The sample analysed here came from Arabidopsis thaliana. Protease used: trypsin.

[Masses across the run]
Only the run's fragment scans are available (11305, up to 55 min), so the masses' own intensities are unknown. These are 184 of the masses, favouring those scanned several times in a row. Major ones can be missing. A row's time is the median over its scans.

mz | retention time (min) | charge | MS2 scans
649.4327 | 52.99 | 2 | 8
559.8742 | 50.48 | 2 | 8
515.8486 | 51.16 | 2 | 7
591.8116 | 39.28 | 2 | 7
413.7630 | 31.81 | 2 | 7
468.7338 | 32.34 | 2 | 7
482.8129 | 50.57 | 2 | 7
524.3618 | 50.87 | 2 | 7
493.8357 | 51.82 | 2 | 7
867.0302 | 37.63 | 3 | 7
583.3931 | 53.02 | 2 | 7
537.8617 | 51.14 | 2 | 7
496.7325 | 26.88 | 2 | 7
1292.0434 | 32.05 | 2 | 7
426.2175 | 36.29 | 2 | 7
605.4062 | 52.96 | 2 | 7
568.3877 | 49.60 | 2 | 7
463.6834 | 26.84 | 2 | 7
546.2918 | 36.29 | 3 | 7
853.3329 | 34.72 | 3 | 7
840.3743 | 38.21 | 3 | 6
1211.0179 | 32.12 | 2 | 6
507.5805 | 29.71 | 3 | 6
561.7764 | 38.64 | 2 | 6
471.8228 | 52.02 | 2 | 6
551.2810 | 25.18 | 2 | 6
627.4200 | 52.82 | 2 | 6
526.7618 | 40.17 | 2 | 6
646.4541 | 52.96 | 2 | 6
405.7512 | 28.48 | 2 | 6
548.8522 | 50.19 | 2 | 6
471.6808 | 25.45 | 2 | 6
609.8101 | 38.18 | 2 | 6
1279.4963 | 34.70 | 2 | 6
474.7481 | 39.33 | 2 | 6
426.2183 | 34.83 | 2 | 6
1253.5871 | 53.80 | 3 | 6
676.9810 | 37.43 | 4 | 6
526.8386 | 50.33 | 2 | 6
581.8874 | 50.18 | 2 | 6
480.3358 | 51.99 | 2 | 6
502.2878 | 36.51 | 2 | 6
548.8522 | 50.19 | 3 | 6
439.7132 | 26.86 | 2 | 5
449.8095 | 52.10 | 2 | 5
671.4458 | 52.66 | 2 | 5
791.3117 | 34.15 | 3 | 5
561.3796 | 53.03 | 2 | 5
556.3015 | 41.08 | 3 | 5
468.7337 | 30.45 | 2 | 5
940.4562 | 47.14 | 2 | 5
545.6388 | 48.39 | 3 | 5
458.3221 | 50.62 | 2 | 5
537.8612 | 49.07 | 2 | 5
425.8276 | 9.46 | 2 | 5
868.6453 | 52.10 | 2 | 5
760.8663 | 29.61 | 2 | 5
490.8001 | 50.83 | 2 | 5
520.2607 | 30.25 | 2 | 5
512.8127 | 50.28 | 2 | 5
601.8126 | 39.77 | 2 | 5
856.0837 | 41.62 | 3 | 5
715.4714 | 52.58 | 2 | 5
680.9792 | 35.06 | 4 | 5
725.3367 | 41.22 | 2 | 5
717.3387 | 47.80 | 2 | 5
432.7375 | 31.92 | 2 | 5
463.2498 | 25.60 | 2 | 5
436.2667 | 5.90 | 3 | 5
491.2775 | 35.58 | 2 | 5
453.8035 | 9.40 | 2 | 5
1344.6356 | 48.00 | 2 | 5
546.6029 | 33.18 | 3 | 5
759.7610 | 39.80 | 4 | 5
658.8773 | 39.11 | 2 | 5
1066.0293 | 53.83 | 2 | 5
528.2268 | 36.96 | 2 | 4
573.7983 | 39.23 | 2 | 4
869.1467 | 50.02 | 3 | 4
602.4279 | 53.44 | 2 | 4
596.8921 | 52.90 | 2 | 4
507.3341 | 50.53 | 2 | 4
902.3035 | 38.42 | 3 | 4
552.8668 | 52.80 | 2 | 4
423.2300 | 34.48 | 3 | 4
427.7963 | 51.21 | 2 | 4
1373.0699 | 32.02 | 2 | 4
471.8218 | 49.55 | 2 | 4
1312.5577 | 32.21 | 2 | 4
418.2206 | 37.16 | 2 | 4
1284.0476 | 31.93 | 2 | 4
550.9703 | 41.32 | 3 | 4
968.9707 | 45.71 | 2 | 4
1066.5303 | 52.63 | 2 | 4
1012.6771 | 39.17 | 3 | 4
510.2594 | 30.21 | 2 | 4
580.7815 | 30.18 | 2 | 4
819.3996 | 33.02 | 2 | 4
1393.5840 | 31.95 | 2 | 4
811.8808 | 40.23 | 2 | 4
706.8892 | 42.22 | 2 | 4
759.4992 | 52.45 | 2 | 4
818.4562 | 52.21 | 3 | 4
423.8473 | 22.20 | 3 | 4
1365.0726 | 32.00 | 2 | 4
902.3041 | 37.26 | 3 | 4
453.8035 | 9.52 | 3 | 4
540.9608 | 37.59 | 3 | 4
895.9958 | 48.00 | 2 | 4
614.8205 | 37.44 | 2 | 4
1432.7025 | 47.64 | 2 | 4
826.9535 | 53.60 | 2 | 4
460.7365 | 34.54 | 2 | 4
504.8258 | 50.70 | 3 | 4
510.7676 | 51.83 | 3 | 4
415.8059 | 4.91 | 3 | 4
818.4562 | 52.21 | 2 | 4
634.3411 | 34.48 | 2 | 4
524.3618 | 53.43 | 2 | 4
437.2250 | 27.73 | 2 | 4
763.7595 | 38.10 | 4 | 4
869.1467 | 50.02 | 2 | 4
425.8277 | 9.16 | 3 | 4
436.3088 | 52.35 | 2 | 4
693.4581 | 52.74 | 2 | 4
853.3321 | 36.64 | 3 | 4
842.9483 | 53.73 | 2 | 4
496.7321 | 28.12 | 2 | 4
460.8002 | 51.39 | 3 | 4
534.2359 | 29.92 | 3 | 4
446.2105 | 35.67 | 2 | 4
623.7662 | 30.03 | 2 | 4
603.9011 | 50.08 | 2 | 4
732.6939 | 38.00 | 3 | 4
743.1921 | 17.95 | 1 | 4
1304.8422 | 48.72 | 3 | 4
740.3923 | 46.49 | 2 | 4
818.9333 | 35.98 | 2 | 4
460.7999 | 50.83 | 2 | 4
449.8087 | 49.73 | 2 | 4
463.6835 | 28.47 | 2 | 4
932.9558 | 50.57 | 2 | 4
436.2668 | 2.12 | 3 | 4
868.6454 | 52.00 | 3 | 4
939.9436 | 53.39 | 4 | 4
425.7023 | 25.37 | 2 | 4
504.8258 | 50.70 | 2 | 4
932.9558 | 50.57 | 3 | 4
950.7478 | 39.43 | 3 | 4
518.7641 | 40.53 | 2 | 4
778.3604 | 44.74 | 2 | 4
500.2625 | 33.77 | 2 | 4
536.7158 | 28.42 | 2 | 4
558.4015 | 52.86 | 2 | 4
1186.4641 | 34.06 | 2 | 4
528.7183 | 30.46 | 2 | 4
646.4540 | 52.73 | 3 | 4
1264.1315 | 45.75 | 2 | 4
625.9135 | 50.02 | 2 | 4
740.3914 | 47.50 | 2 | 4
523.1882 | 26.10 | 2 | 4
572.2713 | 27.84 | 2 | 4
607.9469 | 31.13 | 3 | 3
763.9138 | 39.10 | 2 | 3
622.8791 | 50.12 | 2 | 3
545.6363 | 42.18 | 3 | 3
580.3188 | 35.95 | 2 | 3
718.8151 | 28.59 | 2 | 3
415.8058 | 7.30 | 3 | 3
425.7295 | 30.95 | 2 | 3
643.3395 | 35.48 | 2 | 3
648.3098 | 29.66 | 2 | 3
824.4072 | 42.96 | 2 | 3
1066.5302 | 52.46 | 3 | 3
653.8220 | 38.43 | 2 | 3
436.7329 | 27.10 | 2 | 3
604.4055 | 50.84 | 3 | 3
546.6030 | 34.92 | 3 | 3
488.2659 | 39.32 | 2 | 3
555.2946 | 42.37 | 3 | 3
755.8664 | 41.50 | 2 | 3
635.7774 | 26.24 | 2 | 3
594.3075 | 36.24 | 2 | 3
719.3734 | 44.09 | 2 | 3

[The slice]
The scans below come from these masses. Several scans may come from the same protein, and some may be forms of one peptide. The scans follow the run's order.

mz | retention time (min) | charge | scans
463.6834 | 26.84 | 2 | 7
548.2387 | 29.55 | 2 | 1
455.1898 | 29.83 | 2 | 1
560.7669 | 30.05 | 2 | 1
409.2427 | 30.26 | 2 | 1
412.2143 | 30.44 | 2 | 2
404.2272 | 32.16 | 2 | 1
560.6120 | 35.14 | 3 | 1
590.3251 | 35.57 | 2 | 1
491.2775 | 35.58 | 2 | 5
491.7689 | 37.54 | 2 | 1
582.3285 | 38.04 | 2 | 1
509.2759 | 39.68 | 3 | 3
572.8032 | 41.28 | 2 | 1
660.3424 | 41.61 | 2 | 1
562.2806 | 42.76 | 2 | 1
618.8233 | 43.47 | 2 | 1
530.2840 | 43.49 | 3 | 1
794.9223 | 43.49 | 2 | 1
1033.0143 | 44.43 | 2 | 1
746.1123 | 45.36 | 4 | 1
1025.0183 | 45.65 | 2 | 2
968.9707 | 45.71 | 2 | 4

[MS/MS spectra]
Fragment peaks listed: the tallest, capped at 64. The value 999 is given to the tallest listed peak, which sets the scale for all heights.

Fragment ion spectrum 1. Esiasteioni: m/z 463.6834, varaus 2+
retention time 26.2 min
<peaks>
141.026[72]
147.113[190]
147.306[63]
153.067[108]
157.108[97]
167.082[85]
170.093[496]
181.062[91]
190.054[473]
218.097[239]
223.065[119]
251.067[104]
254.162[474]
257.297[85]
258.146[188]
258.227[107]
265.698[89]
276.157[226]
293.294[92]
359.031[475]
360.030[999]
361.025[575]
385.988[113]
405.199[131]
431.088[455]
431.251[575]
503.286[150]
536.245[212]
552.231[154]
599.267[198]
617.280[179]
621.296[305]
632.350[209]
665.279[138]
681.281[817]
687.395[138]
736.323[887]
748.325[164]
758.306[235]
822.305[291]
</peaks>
What each peak is: 147.113 y1; 276.157 y2; 405.199 y3; 552.231 y4; 681.281 y5; 258.146 y2-H2O; 617.280 y5-CH4SO; 748.325 y6-CH4SO; 218.097 a2
ID: NMEM[+15.9949]EEK
Confidence: highly likely
Runners-up: NM[+15.9949]EMEEK (less likely)
The site of the modification is ambiguous.
Protein: SNF1-related protein kinase catalytic subunit alpha KIN10 (KIN10, Q38997) (or a close relative)

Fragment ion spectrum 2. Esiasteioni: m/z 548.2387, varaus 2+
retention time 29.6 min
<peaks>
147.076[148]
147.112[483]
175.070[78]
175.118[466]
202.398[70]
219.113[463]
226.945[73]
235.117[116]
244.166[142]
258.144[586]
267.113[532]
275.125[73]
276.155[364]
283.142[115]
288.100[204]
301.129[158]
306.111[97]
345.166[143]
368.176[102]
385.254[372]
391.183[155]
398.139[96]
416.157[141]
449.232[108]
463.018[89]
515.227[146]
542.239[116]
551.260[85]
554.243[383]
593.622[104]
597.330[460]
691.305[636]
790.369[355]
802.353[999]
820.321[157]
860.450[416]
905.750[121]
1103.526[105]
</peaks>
What each peak is: 147.112 y1; 276.155 y2; 391.183 y3; 554.243 y4; 691.305 y5; 790.369 y6; 175.070 b2; 306.111 b3; 542.239 b5; 820.321 b7; 258.144 y2-H2O; 288.100 b3-H2O; 147.076 a2; 368.176 internal MVH; 416.157 internal HYD; 515.227 internal VHYD
ID: SSMVHYDEK
Confidence: highly likely
Runners-up: none found
Protein: Anthranilate synthase beta subunit 1, chloroplastic (ASB1, Q42565) (or a close relative)

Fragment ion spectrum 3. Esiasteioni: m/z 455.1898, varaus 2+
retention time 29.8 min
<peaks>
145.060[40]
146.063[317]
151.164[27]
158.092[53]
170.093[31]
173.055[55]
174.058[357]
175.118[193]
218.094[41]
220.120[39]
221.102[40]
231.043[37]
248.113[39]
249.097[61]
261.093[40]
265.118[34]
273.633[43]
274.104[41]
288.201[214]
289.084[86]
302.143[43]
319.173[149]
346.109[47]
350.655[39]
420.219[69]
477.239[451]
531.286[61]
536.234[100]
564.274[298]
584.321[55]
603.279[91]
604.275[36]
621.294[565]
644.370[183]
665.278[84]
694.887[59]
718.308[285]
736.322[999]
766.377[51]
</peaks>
What each peak is: 175.118 y1; 319.173 y3; 420.219 y4; 477.239 y5; 564.274 y6; 621.294 y7; 736.322 y8; 174.058 b1; 289.084 b2; 346.109 b3; 158.092 y1-NH3; 302.143 y3-NH3; 273.633 y6-H2O^2; 603.279 y7-H2O; 604.275 y7-NH3; 718.308 y8-H2O; 146.063 a1; 261.093 a2; 145.060 internal GS; 173.055 internal DG
ID: [+42.0106]-MDGSGTGSR
Confidence: almost certain
Runners-up: none found
Protein: SNF1-related protein kinase catalytic subunit alpha KIN10 (KIN10, Q38997)

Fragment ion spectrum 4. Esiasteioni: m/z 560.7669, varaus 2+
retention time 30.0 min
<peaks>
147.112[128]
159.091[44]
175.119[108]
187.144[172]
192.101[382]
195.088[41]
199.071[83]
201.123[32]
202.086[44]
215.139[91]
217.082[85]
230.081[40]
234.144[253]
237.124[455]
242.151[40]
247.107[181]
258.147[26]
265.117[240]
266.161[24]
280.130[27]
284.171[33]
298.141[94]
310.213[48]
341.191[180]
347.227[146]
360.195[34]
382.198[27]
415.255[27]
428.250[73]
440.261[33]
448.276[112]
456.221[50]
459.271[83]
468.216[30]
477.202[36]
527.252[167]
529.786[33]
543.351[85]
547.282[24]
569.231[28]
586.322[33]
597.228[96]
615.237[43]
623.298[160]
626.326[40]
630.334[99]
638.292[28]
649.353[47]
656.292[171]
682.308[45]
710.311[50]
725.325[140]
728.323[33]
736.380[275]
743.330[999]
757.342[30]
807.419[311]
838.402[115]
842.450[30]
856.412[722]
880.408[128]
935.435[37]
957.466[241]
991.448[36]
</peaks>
What each peak is: 147.112 y1; 284.171 y2; 341.191 y3; 456.221 y4; 527.252 y5; 656.292 y6; 743.330 y7; 856.412 y8; 957.466 y9; 265.117 b2; 266.161 y2-H2O; 638.292 y6-H2O; 725.325 y7-H2O; 838.402 y8-H2O; 247.107 b2-H2O; 360.195 b3-H2O; 237.124 a2; 187.144 internal TI-CO; 195.088 internal GH; 199.071 internal SE-H2O; 201.123 internal IS; 215.139 internal TI; 217.082 internal SE
ID: YTISEADGHK
Confidence: almost certain
Runners-up: none found
Protein: Small ribosomal subunit protein RACK1y (RACK1B, Q9C4Z6)

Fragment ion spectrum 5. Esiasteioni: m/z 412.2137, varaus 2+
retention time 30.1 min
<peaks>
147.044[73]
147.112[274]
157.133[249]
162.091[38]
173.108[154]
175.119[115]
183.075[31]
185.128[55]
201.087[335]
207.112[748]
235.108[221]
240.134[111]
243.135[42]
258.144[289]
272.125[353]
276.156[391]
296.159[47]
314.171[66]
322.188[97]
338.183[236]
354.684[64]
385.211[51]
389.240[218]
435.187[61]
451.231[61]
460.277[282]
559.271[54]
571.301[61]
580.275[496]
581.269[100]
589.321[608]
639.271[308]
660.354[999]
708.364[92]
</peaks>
What each peak is: 147.112 y1; 276.156 y2; 389.240 y3; 460.277 y4; 589.321 y5; 660.354 y6; 235.108 b2; 435.187 b4; 258.144 y2-H2O; 207.112 a2; 157.133 internal AI-CO; 183.075 internal AE-H2O; 185.128 internal AI; 201.087 internal AE; 243.135 internal IE; 272.125 internal AEA; 296.159 internal EAI-H2O; 314.171 internal EAI; 385.211 internal AEAI
ID: YAEAIEK
Confidence: almost certain
Runners-up: none found
Protein: Tetratricopeptide repeat (TPR)-like superfamily protein (TPR8, F4JG03)

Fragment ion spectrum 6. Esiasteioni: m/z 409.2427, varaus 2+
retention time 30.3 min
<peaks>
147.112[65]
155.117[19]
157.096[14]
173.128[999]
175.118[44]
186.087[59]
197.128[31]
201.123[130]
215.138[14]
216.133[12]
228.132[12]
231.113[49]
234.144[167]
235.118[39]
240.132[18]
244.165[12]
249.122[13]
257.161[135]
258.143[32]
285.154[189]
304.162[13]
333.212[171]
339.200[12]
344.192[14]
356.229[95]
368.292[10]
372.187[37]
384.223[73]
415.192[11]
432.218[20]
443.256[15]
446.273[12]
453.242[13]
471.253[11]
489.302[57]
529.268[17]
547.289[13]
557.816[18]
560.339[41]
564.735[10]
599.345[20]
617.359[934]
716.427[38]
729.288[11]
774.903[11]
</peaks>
What each peak is: 147.112 y1; 234.144 y2; 333.212 y3; 489.302 y5; 560.339 y6; 617.359 y7; 716.427 y8; 201.123 b2; 258.143 b3; 216.133 y2-H2O; 599.345 y7-H2O; 240.132 b3-H2O; 173.128 a2; 157.096 internal VG; 186.087 internal GAG; 228.132 internal VGA; 285.154 internal VGAG
ID: TVGAGVVSK
Confidence: almost certain
Runners-up: none found
Protein: Elongation factor Tu, mitochondrial (TUFA, Q9ZT91)

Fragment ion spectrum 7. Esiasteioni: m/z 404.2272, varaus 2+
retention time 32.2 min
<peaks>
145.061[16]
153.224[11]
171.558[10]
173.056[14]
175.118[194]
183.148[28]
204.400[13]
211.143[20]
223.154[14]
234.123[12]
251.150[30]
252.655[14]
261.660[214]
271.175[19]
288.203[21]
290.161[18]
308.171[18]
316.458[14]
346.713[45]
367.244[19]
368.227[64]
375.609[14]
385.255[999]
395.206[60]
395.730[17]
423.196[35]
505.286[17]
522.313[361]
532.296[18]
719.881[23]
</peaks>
What each peak is: 175.118 y1; 288.203 y2; 385.255 y3; 522.313 y4; 261.660 y4^2; 346.713 y6^2; 173.056 b2; 423.196 b4; 271.175 y2-NH3; 367.244 y3-H2O; 368.227 y3-NH3; 505.286 y4-NH3; 145.061 a2; 395.206 a4; 183.148 internal PL-CO; 211.143 internal PL; 223.154 internal LH-CO; 251.150 internal LH; 308.171 internal GLH
ID: DGLHPLR
Confidence: almost certain
Runners-up: none found
Protein: a variant or close relative of Eukaryotic translation initiation factor NCBP (NCBP, Q9FK59)

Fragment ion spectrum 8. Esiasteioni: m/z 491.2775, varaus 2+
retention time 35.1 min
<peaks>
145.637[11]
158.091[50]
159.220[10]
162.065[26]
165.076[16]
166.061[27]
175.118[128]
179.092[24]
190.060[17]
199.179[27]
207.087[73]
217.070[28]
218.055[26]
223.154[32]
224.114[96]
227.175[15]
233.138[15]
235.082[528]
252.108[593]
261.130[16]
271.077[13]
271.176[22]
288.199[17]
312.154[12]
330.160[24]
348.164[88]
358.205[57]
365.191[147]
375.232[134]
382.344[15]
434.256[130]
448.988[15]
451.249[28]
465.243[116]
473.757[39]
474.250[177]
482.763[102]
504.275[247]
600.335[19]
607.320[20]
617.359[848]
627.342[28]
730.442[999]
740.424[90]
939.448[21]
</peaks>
What each peak is: 175.118 y1; 288.199 y2; 375.232 y3; 504.275 y4; 617.359 y5; 730.442 y6; 434.256 y7^2; 252.108 b2; 365.191 b3; 607.320 b5; 158.091 y1-NH3; 271.176 y2-NH3; 358.205 y3-NH3; 600.335 y5-NH3; 235.082 b2-NH3; 348.164 b3-NH3; 224.114 a2; 482.763 precursor-NH3^2; 199.179 internal LI-CO; 227.175 internal LI
ID: NHLIESLR
Confidence: almost certain
Runners-up: none found
Protein: SNF1-related protein kinase catalytic subunit alpha KIN10 (KIN10, Q38997)

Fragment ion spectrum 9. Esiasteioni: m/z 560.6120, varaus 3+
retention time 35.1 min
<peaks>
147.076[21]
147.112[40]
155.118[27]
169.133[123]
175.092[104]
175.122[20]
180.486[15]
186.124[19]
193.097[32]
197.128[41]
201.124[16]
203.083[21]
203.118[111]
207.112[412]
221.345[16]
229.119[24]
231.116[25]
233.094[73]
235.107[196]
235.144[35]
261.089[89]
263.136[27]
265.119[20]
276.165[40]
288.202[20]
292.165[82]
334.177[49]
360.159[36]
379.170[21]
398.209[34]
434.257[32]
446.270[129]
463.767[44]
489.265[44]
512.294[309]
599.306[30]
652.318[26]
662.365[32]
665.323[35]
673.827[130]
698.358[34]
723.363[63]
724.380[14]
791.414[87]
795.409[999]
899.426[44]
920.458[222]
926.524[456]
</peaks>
What each peak is: 175.122 y1; 288.202 y2; 446.270 y4; 698.358 y6; 795.409 y7; 398.209 y7^2; 673.827 y11^2; 723.363 y12^2; 235.107 b2; 334.177 b3; 599.306 y10-H2O^2; 665.323 y11-NH3^2; 207.112 a2; 201.124 internal SL; 231.116 internal VM; 233.094 internal ME-CO; 261.089 internal ME; 292.165 internal YK; 360.159 internal VME
ID: AYVMEYKPHDASLR
Confidence: almost certain
Runners-up: none found
Protein: Eukaryotic translation initiation factor NCBP (NCBP, Q9FK59)

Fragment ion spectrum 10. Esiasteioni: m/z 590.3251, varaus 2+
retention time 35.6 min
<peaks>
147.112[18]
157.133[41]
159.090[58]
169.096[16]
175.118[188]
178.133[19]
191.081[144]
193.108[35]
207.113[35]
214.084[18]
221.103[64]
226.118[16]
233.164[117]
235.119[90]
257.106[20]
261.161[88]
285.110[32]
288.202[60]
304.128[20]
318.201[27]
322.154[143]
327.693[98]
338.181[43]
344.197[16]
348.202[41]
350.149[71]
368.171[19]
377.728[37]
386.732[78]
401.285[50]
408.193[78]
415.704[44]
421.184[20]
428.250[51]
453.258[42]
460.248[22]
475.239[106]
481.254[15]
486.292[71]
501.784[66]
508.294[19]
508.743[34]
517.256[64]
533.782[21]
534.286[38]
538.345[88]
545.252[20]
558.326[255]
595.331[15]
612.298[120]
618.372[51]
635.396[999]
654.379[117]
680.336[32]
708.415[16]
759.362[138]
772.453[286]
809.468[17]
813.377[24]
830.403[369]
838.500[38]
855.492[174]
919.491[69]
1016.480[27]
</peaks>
What each peak is: 175.118 y1; 288.202 y2; 401.285 y3; 538.345 y4; 635.396 y5; 318.201 y5^2; 772.453 y6; 386.732 y6^2; 919.491 y7; 460.248 y7^2; 533.782 y8^2; 261.161 b2; 408.193 b3; 545.252 b4; 618.372 y5-NH3; 855.492 y7-CH4SO; 428.250 y7-CH4SO^2; 501.784 y8-CH4SO^2; 344.197 b3-CH4SO; 481.254 b4-CH4SO; 233.164 a2; 517.256 a4; 558.326 precursor-CH4SO^2; 235.119 internal HP; 348.202 internal PHI
ID: LFM[+15.9949]HPHIIR
Confidence: highly likely
Runners-up: FLM[+15.9949]HPHIIR (less likely)
The evidence is split between these peptides.
Protein: SNF1-related protein kinase catalytic subunit alpha KIN10 (KIN10, Q38997) (or a close relative)

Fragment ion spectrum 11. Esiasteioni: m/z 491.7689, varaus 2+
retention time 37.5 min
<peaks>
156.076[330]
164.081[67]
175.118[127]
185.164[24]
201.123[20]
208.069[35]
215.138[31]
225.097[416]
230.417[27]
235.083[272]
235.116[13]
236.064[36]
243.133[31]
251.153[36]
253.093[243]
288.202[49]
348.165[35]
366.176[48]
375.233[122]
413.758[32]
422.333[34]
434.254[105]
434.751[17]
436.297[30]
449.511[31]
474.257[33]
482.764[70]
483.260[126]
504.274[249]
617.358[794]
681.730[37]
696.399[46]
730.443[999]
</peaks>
Relative to scan 8, the neutral mass is about 0.98 Da heavier. The peaks in common include scan 8's y1, y2, y3, y4, y5, y6 and y7^2. Moved by the same mass: scan 8's b2 to 253.093, b3 to 366.176.
What each peak is: 175.118 y1; 288.202 y2; 375.233 y3; 504.274 y4; 617.358 y5; 730.443 y6; 434.254 y7^2; 253.093 b2; 366.176 b3; 235.083 b2-H2O; 236.064 b2-NH3; 225.097 a2; 482.764 precursor-H2O^2; 201.123 internal SL; 215.138 internal IE-CO; 243.133 internal IE
ID: N[+0.9840]HLIESLR
Confidence: almost certain
Runners-up: none found
Protein: SNF1-related protein kinase catalytic subunit alpha KIN10 (KIN10, Q38997)

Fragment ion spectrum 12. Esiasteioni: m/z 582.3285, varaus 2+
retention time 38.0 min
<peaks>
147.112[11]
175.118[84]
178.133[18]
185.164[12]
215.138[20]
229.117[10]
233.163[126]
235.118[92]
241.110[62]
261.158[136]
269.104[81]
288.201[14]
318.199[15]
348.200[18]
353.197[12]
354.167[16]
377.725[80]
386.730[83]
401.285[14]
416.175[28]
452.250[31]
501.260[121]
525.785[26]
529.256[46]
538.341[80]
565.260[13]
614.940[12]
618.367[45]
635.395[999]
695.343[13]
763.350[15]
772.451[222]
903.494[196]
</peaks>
Compared with scan 10, this peptide measures about 15.99 Da lighter. The peaks in common include scan 10's y1, y2, y3, y4, y5, y5^2, y6 and y6^2. Moved by the same mass, divided by the ion's charge: that scan's b4 to 529.256, y7 to 903.494, y7^2 to 452.250, y8^2 to 525.785.
What each peak is: 175.118 y1; 288.201 y2; 401.285 y3; 538.341 y4; 635.395 y5; 318.199 y5^2; 772.451 y6; 386.730 y6^2; 903.494 y7; 452.250 y7^2; 525.785 y8^2; 261.158 b2; 529.256 b4; 618.367 y5-NH3; 233.163 a2; 501.260 a4; 235.118 internal HP; 241.110 internal MH-CO; 269.104 internal MH; 348.200 internal PHI; 416.175 internal FMH
ID: LFMHPHIIR
Confidence: almost certain
Runners-up: none found
Protein: SNF1-related protein kinase catalytic subunit alpha KIN10 (KIN10, Q38997) (or a close relative)

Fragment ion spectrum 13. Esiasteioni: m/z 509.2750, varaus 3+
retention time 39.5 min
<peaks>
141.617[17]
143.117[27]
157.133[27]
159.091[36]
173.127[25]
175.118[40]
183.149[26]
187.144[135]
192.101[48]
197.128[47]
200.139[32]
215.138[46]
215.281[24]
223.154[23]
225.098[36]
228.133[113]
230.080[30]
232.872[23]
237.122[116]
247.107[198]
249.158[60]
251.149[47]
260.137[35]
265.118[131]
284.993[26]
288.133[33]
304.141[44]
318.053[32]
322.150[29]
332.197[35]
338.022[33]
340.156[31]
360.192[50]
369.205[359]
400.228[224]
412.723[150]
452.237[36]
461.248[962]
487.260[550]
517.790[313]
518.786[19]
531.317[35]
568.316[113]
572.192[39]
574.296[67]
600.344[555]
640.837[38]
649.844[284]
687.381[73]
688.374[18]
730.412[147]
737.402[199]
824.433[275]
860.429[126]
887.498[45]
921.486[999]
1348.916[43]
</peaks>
What each peak is: 175.118 y1; 400.228 y4; 487.260 y5; 600.344 y6; 737.402 y7; 369.205 y7^2; 824.433 y8; 412.723 y8^2; 921.486 y9; 461.248 y9^2; 517.790 y10^2; 568.316 y11^2; 649.844 y12^2; 228.133 b3; 640.837 b13^2; 452.237 y9-H2O^2; 200.139 a3; 187.144 internal TL-CO; 197.128 internal TL-H2O; 215.138 internal TL; 223.154 internal HL-CO; 225.098 internal SH; 237.122 internal YT-CO; 247.107 internal YT-H2O; 251.149 internal HL; 265.118 internal YT; 304.141 internal PSH-H2O; 322.150 internal PSH
ID: GGIYTLPSHLSPGAR
Confidence: almost certain
Runners-up: none found
Protein: SNF1-related protein kinase catalytic subunit alpha KIN10 (KIN10, Q38997)

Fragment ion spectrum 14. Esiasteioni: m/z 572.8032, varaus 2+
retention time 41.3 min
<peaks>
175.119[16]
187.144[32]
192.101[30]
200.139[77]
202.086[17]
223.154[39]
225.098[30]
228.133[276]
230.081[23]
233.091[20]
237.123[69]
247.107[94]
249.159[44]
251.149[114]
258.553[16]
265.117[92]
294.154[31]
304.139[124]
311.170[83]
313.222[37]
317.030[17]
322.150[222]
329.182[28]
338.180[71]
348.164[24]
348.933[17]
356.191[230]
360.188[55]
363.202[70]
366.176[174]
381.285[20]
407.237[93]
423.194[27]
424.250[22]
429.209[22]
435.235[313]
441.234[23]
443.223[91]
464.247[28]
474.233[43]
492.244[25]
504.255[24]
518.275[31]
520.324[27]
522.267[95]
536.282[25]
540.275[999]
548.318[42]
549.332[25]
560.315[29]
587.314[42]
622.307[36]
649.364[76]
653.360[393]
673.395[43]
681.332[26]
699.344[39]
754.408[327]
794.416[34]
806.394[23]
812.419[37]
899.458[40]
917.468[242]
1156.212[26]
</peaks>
Compared with scan 13, this peptide measures about 381.21 Da lighter. Recurring here: that scan's b3. Moved by the same mass: scan 13's y7 to 356.191 (y3 here), y8 to 443.223 (y4 here), y9 to 540.275 (y5 here).
What each peak is: 356.191 y3; 443.223 y4; 540.275 y5; 653.360 y6; 754.408 y7; 917.468 y8; 228.133 b3; 492.244 b5; 338.180 y3-H2O; 522.267 y5-H2O; 899.458 y8-H2O; 474.233 b5-H2O; 587.314 b6-H2O; 200.139 a3; 464.247 a5; 223.154 internal HL-CO; 225.098 internal SH; 237.123 internal YT-CO; 247.107 internal YT-H2O; 251.149 internal HL; 265.117 internal YT; 304.139 internal PSH-H2O; 322.150 internal PSH; 435.235 internal LPSH
ID: GGIYTLPSHLS
Confidence: almost certain
Runners-up: none found
Protein: SNF1-related protein kinase catalytic subunit alpha KIN10 (KIN10, Q38997) (or a close relative)

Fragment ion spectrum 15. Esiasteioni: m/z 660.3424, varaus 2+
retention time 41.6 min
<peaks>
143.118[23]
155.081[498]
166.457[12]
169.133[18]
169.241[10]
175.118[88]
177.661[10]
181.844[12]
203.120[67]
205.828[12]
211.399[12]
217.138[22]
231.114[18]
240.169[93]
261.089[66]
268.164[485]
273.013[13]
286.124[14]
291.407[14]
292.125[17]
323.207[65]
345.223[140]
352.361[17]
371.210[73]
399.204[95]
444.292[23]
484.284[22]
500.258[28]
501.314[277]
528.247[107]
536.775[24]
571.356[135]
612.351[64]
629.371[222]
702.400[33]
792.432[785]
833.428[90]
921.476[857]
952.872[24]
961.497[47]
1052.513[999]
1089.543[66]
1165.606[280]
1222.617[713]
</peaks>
What each peak is: 175.118 y1; 345.223 y3; 444.292 y4; 501.314 y5; 629.371 y6; 792.432 y7; 921.476 y8; 1052.513 y9; 1165.606 y10; 1222.617 y11; 155.081 b2; 268.164 b3; 399.204 b4; 528.247 b5; 484.284 y5-NH3; 612.351 y6-NH3; 240.169 a3; 371.210 a4; 261.089 internal ME
ID: PGLMEYQGVGLR
Confidence: almost certain
Runners-up: none found
Protein: SNF1-related protein kinase catalytic subunit alpha KIN10 (KIN10, Q38997)

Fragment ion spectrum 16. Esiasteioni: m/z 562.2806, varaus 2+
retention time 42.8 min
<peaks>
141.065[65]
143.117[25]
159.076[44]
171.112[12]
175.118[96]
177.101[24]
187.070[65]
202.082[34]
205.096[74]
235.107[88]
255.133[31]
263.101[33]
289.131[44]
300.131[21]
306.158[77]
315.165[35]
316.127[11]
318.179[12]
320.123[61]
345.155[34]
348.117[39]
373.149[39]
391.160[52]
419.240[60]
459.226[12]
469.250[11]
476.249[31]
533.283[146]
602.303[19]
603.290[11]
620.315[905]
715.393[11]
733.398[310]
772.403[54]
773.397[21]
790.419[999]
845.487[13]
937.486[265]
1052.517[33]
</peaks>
What each peak is: 175.118 y1; 306.158 y2; 419.240 y3; 533.283 y4; 620.315 y5; 733.398 y6; 790.419 y7; 937.486 y8; 469.250 y8^2; 1052.517 y9; 187.070 b2; 391.160 b4; 289.131 y2-NH3; 602.303 y5-H2O; 603.290 y5-NH3; 715.393 y6-H2O; 772.403 y7-H2O; 773.397 y7-NH3; 316.127 b3-H2O; 373.149 b4-H2O; 159.076 a2; 143.117 internal GL-CO; 171.112 internal GL; 177.101 internal FG-CO; 202.082 internal SN; 205.096 internal FG; 235.107 internal DF-CO; 263.101 internal DF; 315.165 internal LSN; 318.179 internal FGL; 320.123 internal DFG
ID: ADFGLSNIMR
Confidence: almost certain
Runners-up: none found
Protein: SNF1-related protein kinase catalytic subunit alpha KIN10 (KIN10, Q38997)

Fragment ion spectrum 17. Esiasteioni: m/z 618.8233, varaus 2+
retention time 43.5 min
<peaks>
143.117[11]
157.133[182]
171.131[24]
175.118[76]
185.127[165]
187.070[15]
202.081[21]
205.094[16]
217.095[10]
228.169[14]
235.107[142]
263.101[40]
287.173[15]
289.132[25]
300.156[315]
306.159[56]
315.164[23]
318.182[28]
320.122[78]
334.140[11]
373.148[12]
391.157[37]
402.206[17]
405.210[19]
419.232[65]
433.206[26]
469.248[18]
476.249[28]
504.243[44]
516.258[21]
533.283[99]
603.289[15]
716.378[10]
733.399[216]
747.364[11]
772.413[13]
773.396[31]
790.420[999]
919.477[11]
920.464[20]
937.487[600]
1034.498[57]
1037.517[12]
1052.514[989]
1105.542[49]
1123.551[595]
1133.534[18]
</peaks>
Against scan 16, the neutral mass is about 113.09 Da heavier. Recurring here: scan 16's y1, y2, y4, y6, y7, y8, y8^2 and y9. Moved by the same mass: that scan's b2 to 300.156 (b3 here), b4 to 504.243 (b5 here).
What each peak is: 175.118 y1; 306.159 y2; 533.283 y4; 733.399 y6; 790.420 y7; 937.487 y8; 469.248 y8^2; 1052.514 y9; 1123.551 y10; 185.127 b2; 300.156 b3; 504.243 b5; 289.132 y2-NH3; 516.258 y4-NH3; 603.289 y5-NH3; 716.378 y6-NH3; 772.413 y7-H2O; 773.396 y7-NH3; 919.477 y8-H2O; 920.464 y8-NH3; 1034.498 y9-H2O; 1105.542 y10-H2O; 157.133 a2; 476.249 a5; 187.070 internal AD; 202.081 internal SN; 205.094 internal FG; 235.107 internal DF-CO; 263.101 internal DF; 315.164 internal LSN; 318.182 internal FGL; 320.122 internal DFG; 334.140 internal ADF; 391.157 internal ADFG; 405.210 internal FGLS; 433.206 internal DFGL
ID: IADFGLSNIMR
Confidence: almost certain
Runners-up: none found
Protein: SNF1-related protein kinase catalytic subunit alpha KIN10 (KIN10, Q38997)

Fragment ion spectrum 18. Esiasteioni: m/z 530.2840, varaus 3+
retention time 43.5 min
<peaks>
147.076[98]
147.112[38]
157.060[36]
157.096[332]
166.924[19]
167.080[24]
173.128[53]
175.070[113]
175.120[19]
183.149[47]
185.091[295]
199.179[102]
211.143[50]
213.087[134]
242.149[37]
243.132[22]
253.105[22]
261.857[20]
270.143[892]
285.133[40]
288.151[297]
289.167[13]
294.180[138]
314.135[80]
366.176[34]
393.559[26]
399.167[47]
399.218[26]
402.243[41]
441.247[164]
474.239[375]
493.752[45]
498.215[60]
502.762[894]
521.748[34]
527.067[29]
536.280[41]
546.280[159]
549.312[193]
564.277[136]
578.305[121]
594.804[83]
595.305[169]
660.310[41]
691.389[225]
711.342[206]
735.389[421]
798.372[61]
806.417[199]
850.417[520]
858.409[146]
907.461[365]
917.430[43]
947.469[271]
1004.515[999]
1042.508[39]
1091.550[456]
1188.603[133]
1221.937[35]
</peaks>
What each peak is: 147.112 y1; 294.180 y2; 441.247 y3; 578.305 y4; 691.389 y5; 806.417 y6; 907.461 y7; 1004.515 y8; 502.762 y8^2; 1091.550 y9; 546.280 y9^2; 1188.603 y10; 594.804 y10^2; 175.070 b2; 288.151 b3; 493.752 y8-H2O^2; 157.060 b2-H2O; 270.143 b3-H2O; 147.076 a2; 157.096 internal PS-CO; 167.080 internal PS-H2O; 183.149 internal LP-CO; 185.091 internal PS; 211.143 internal LP; 285.133 internal HF; 314.135 internal PTD; 366.176 internal DLH; 498.215 internal PSPTD; 564.277 internal PTDLH; 711.342 internal PTDLHF
ID: SSLLPSPTDLHFFK
Confidence: almost certain
Runners-up: none found
Protein: Eukaryotic translation initiation factor NCBP (NCBP, Q9FK59)

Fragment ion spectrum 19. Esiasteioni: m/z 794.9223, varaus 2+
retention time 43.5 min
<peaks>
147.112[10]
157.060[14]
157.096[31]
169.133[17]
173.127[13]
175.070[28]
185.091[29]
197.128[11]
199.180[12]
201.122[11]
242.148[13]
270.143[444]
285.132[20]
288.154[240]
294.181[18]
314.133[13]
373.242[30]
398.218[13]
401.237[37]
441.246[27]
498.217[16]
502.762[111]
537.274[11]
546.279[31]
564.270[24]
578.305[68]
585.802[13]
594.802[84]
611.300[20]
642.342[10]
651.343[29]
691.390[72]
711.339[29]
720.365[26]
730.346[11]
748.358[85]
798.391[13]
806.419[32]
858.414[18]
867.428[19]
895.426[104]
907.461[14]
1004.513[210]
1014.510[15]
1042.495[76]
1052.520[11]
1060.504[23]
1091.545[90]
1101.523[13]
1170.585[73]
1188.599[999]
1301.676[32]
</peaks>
Same neutral mass as scan 18, at another charge and at about the same time. The peaks in common include scan 18's y6, y7, y8, y8^2, y9, y9^2, y10 and y10^2.
What each peak is: 147.112 y1; 294.181 y2; 441.246 y3; 578.305 y4; 691.390 y5; 806.419 y6; 907.461 y7; 1004.513 y8; 502.762 y8^2; 1091.545 y9; 546.279 y9^2; 1188.599 y10; 594.802 y10^2; 1301.676 y11; 651.343 y11^2; 175.070 b2; 288.154 b3; 401.237 b4; 537.274 y9-H2O^2; 1170.585 y10-H2O; 585.802 y10-H2O^2; 642.342 y11-H2O^2; 157.060 b2-H2O; 270.143 b3-H2O; 373.242 a4; 157.096 internal PS-CO; 173.127 internal SL-CO; 185.091 internal PS; 201.122 internal SL; 285.132 internal HF; 314.133 internal PTD; 398.218 internal LHF; 498.217 internal PSPTD; 564.270 internal PTDLH; 611.300 internal PSPTDL; 711.339 internal PTDLHF
ID: SSLLPSPTDLHFFK
Confidence: almost certain
Runners-up: none found
Protein: Eukaryotic translation initiation factor NCBP (NCBP, Q9FK59)

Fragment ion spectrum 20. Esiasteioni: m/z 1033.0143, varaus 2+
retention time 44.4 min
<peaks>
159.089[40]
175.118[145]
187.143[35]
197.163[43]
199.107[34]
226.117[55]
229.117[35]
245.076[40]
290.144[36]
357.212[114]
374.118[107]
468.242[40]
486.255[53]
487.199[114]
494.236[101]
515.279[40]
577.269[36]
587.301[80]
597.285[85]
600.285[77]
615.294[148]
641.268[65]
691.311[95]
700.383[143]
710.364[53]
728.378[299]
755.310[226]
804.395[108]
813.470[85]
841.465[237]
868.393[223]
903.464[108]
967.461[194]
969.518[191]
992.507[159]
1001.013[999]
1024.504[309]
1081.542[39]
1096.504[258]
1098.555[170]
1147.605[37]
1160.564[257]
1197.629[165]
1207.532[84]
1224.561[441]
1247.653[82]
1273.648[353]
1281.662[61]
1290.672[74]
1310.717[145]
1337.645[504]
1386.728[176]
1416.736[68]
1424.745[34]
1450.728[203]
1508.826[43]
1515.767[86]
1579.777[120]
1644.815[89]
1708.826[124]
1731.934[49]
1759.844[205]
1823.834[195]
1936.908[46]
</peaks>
What each peak is: 175.118 y1; 290.144 y2; 494.236 y4; 641.268 y5; 755.310 y6; 868.393 y7; 967.461 y8; 1096.504 y9; 1224.561 y10; 1337.645 y11; 1450.728 y12; 1579.777 y13; 1708.826 y14; 1823.834 y15; 1936.908 y16; 357.212 b3; 486.255 b4; 615.294 b5; 728.378 b6; 841.465 b7; 969.518 b8; 1098.555 b9; 1197.629 b10; 1310.717 b11; 1424.745 b12; 577.269 y5-CH4SO; 691.311 y6-CH4SO; 804.395 y7-CH4SO; 903.464 y8-CH4SO; 1160.564 y10-CH4SO; 1207.532 y10-NH3; 1273.648 y11-CH4SO; 1386.728 y12-CH4SO; 1515.767 y13-CH4SO; 1644.815 y14-CH4SO; 1759.844 y15-CH4SO; 468.242 b4-H2O; 597.285 b5-H2O; 710.364 b6-H2O; 1081.542 b9-NH3; 587.301 a5; 700.383 a6; 813.470 a7; 1001.013 precursor-CH4SO^2; 1024.504 precursor-NH3^2; 229.117 internal ID; 245.076 internal DE; 374.118 internal DEE; 487.199 internal IDEE
ID: KIDEEILQEVINM[+15.9949]GFDR
Confidence: almost certain
Runners-up: none found
Protein: SNF1-related protein kinase catalytic subunit alpha KIN10 (KIN10, Q38997)

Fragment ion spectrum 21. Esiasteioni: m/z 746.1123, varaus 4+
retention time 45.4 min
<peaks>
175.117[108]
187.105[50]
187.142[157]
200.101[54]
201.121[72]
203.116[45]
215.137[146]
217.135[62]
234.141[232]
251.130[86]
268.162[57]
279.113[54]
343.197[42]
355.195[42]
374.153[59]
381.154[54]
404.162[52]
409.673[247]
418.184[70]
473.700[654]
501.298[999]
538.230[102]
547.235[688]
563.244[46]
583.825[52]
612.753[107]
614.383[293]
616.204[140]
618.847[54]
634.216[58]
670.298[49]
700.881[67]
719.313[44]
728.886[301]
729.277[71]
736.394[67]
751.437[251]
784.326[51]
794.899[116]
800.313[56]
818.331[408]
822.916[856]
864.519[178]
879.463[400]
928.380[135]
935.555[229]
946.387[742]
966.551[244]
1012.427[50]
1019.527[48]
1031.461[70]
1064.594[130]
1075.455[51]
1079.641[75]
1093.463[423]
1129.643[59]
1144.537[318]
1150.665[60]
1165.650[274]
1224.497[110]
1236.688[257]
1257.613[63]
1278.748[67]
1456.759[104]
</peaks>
What each peak is: 234.141 y2; 501.298 y5; 614.383 y6; 751.437 y7; 864.519 y8; 935.555 y9; 1064.594 y10; 1165.650 y11; 1236.688 y12; 618.847 y12^2; 1456.759 y14; 728.886 y14^2; 822.916 y16^2; 879.463 y17^2; 404.162 b3; 634.216 b5; 374.153 b6^2; 818.331 b7; 409.673 b7^2; 946.387 b8; 473.700 b8^2; 1093.463 b9; 547.235 b9^2; 1224.497 b10; 612.753 b10^2; 616.204 b5-H2O; 729.277 b6-H2O; 800.313 b7-H2O; 928.380 b8-H2O; 1075.455 b9-H2O; 538.230 b9-H2O^2; 200.101 internal AQ; 201.121 internal IS; 268.162 internal LPG; 279.113 internal FM; 355.195 internal PGIS
ID: EHHDDLAQFMLGMGYATEALHLPGISK
Confidence: almost certain
Runners-up: none found
Protein: Transducin/WD40 repeat-like superfamily protein (TWD40-2, F4KIH8)

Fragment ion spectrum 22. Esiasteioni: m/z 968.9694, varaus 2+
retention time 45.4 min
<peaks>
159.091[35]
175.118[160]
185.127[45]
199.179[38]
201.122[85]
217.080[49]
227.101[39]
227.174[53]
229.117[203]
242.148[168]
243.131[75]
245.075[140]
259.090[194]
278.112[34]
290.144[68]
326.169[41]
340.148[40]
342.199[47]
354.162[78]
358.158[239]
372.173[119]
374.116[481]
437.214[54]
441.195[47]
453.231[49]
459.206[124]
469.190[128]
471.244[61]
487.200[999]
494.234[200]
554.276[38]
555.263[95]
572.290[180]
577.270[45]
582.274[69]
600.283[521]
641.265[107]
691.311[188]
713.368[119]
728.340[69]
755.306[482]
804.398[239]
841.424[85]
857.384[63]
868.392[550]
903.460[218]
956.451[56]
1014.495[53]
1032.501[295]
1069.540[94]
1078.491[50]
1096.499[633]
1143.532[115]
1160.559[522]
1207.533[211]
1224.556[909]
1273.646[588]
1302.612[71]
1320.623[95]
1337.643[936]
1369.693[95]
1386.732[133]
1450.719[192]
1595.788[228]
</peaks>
Compared with scan 20, this peptide measures about 128.09 Da lighter. The peaks in common include scan 20's y4, y5, y6, y7, y9, y10, y11 and y12. Shifted by that mass: scan 20's b3 to 229.117 (b2 here), b4 to 358.158 (b3 here), b5 to 487.200 (b4 here), b6 to 600.283 (b5 here), b7 to 713.368 (b6 here).
What each peak is: 175.118 y1; 290.144 y2; 437.214 y3; 494.234 y4; 641.265 y5; 755.306 y6; 868.392 y7; 1096.499 y9; 1224.556 y10; 1337.643 y11; 1450.719 y12; 229.117 b2; 358.158 b3; 487.200 b4; 600.283 b5; 713.368 b6; 841.424 b7; 1069.540 b9; 577.270 y5-CH4SO; 691.311 y6-CH4SO; 804.398 y7-CH4SO; 903.460 y8-CH4SO; 1032.501 y9-CH4SO; 1078.491 y9-H2O; 1160.559 y10-CH4SO; 1207.533 y10-NH3; 1273.646 y11-CH4SO; 1320.623 y11-NH3; 1386.732 y12-CH4SO; 340.148 b3-H2O; 469.190 b4-H2O; 582.274 b5-H2O; 201.122 a2; 459.206 a4; 572.290 a5; 199.179 internal IL-CO; 217.080 internal DE-CO; 227.174 internal IL; 242.148 internal LQ; 243.131 internal EI; 245.075 internal DE; 259.090 internal EE; 342.199 internal EVI; 354.162 internal EEI-H2O; 372.173 internal EEI; 374.116 internal DEE
ID: IDEEILQEVINM[+15.9949]GFDR
Confidence: almost certain
Runners-up: none found
Protein: SNF1-related protein kinase catalytic subunit alpha KIN10 (KIN10, Q38997)

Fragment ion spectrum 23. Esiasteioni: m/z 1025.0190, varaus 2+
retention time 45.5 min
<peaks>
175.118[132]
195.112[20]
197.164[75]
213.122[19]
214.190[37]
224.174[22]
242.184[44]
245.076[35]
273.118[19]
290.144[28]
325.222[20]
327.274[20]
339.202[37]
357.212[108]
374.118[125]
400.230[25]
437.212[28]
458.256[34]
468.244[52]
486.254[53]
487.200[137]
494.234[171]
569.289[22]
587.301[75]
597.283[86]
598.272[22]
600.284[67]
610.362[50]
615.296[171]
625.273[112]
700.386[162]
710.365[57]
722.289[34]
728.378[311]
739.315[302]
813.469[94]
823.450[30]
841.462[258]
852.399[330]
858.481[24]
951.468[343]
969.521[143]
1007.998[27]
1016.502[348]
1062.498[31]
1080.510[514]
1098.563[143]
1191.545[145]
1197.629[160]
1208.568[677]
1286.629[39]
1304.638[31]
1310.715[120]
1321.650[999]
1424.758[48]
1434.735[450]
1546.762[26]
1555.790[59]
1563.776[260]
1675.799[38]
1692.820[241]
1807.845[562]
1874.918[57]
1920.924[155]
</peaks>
Against scan 20, this peptide measures about 15.99 Da lighter. The peaks in common include scan 20's b8, b9, b10, b11, b12, y1, y2 and y4. Moved by the same mass: that scan's y5 to 625.273, y6 to 739.315, y7 to 852.399, y8 to 951.468, y9 to 1080.510.
What each peak is: 175.118 y1; 290.144 y2; 437.212 y3; 494.234 y4; 625.273 y5; 739.315 y6; 852.399 y7; 951.468 y8; 1080.510 y9; 1208.568 y10; 1321.650 y11; 1434.735 y12; 1563.776 y13; 1692.820 y14; 1807.845 y15; 1920.924 y16; 242.184 b2; 357.212 b3; 486.254 b4; 615.296 b5; 728.378 b6; 841.462 b7; 969.521 b8; 1098.563 b9; 1197.629 b10; 1310.715 b11; 1424.758 b12; 1555.790 b13; 1874.918 b16; 273.118 y2-NH3; 722.289 y6-NH3; 1062.498 y9-H2O; 1191.545 y10-NH3; 1546.762 y13-NH3; 1675.799 y14-NH3; 224.174 b2-H2O; 339.202 b3-H2O; 468.244 b4-H2O; 597.283 b5-H2O; 598.272 b5-NH3; 710.365 b6-H2O; 823.450 b7-H2O; 214.190 a2; 458.256 a4; 587.301 a5; 700.386 a6; 813.469 a7; 1016.502 precursor-NH3^2; 245.076 internal DE; 374.118 internal DEE; 487.200 internal IDEE
ID: KIDEEILQEVINMGFDR
Confidence: almost certain
Runners-up: none found
Protein: SNF1-related protein kinase catalytic subunit alpha KIN10 (KIN10, Q38997)

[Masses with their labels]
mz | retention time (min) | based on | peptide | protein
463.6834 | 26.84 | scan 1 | NMEM[+15.9949]EEK (site uncertain) | KIN10 (or a close relative)
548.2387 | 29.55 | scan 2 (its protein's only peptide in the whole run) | SSMVHYDEK | ASB1 (or a close relative) (rests on one peptide)
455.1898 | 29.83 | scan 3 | [+42.0106]-MDGSGTGSR | KIN10
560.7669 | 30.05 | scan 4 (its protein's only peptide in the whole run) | YTISEADGHK | RACK1B (rests on one peptide)
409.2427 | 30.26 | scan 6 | TVGAGVVSK | TUFA
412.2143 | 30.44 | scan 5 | YAEAIEK | TPR8
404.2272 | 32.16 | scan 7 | DGLHPLR | a variant or close relative of NCBP
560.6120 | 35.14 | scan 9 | AYVMEYKPHDASLR | NCBP
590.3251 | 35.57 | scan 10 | LFM[+15.9949]HPHIIR | KIN10 (or a close relative)
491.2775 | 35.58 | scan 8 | NHLIESLR | KIN10
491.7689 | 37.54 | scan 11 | N[+0.9840]HLIESLR | KIN10
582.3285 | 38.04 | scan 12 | LFMHPHIIR | KIN10 (or a close relative)
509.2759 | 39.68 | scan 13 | GGIYTLPSHLSPGAR | KIN10
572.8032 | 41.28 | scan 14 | GGIYTLPSHLS | KIN10 (or a close relative)
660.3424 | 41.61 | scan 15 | PGLMEYQGVGLR | KIN10
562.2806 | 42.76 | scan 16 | ADFGLSNIMR | KIN10
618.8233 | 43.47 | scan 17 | IADFGLSNIMR | KIN10
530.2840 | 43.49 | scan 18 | SSLLPSPTDLHFFK | NCBP
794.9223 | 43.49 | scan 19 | SSLLPSPTDLHFFK | NCBP
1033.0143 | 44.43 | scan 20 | KIDEEILQEVINM[+15.9949]GFDR | KIN10
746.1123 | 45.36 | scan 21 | EHHDDLAQFMLGMGYATEALHLPGISK | TWD40-2
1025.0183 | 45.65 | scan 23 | KIDEEILQEVINMGFDR | KIN10
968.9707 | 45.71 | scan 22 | IDEEILQEVINM[+15.9949]GFDR | KIN10

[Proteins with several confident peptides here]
- Scans 1, 3, 8, 10, 11, 12, 13, 14, 15, 16, 17, 20, 22 and 23: 11 peptides of SNF1-related protein kinase catalytic subunit alpha KIN10 (KIN10, Q38997). These scans cover residues 1-9, 57-63, 73-81, 158-168, 231-245, 292-316 and 371-382 of its 512 residues. 3 of the peptides could also come from a close relative.
- Scans 7, 9, 18 and 19: 3 peptides of Eukaryotic translation initiation factor NCBP (NCBP, Q9FK59) or of its close relatives.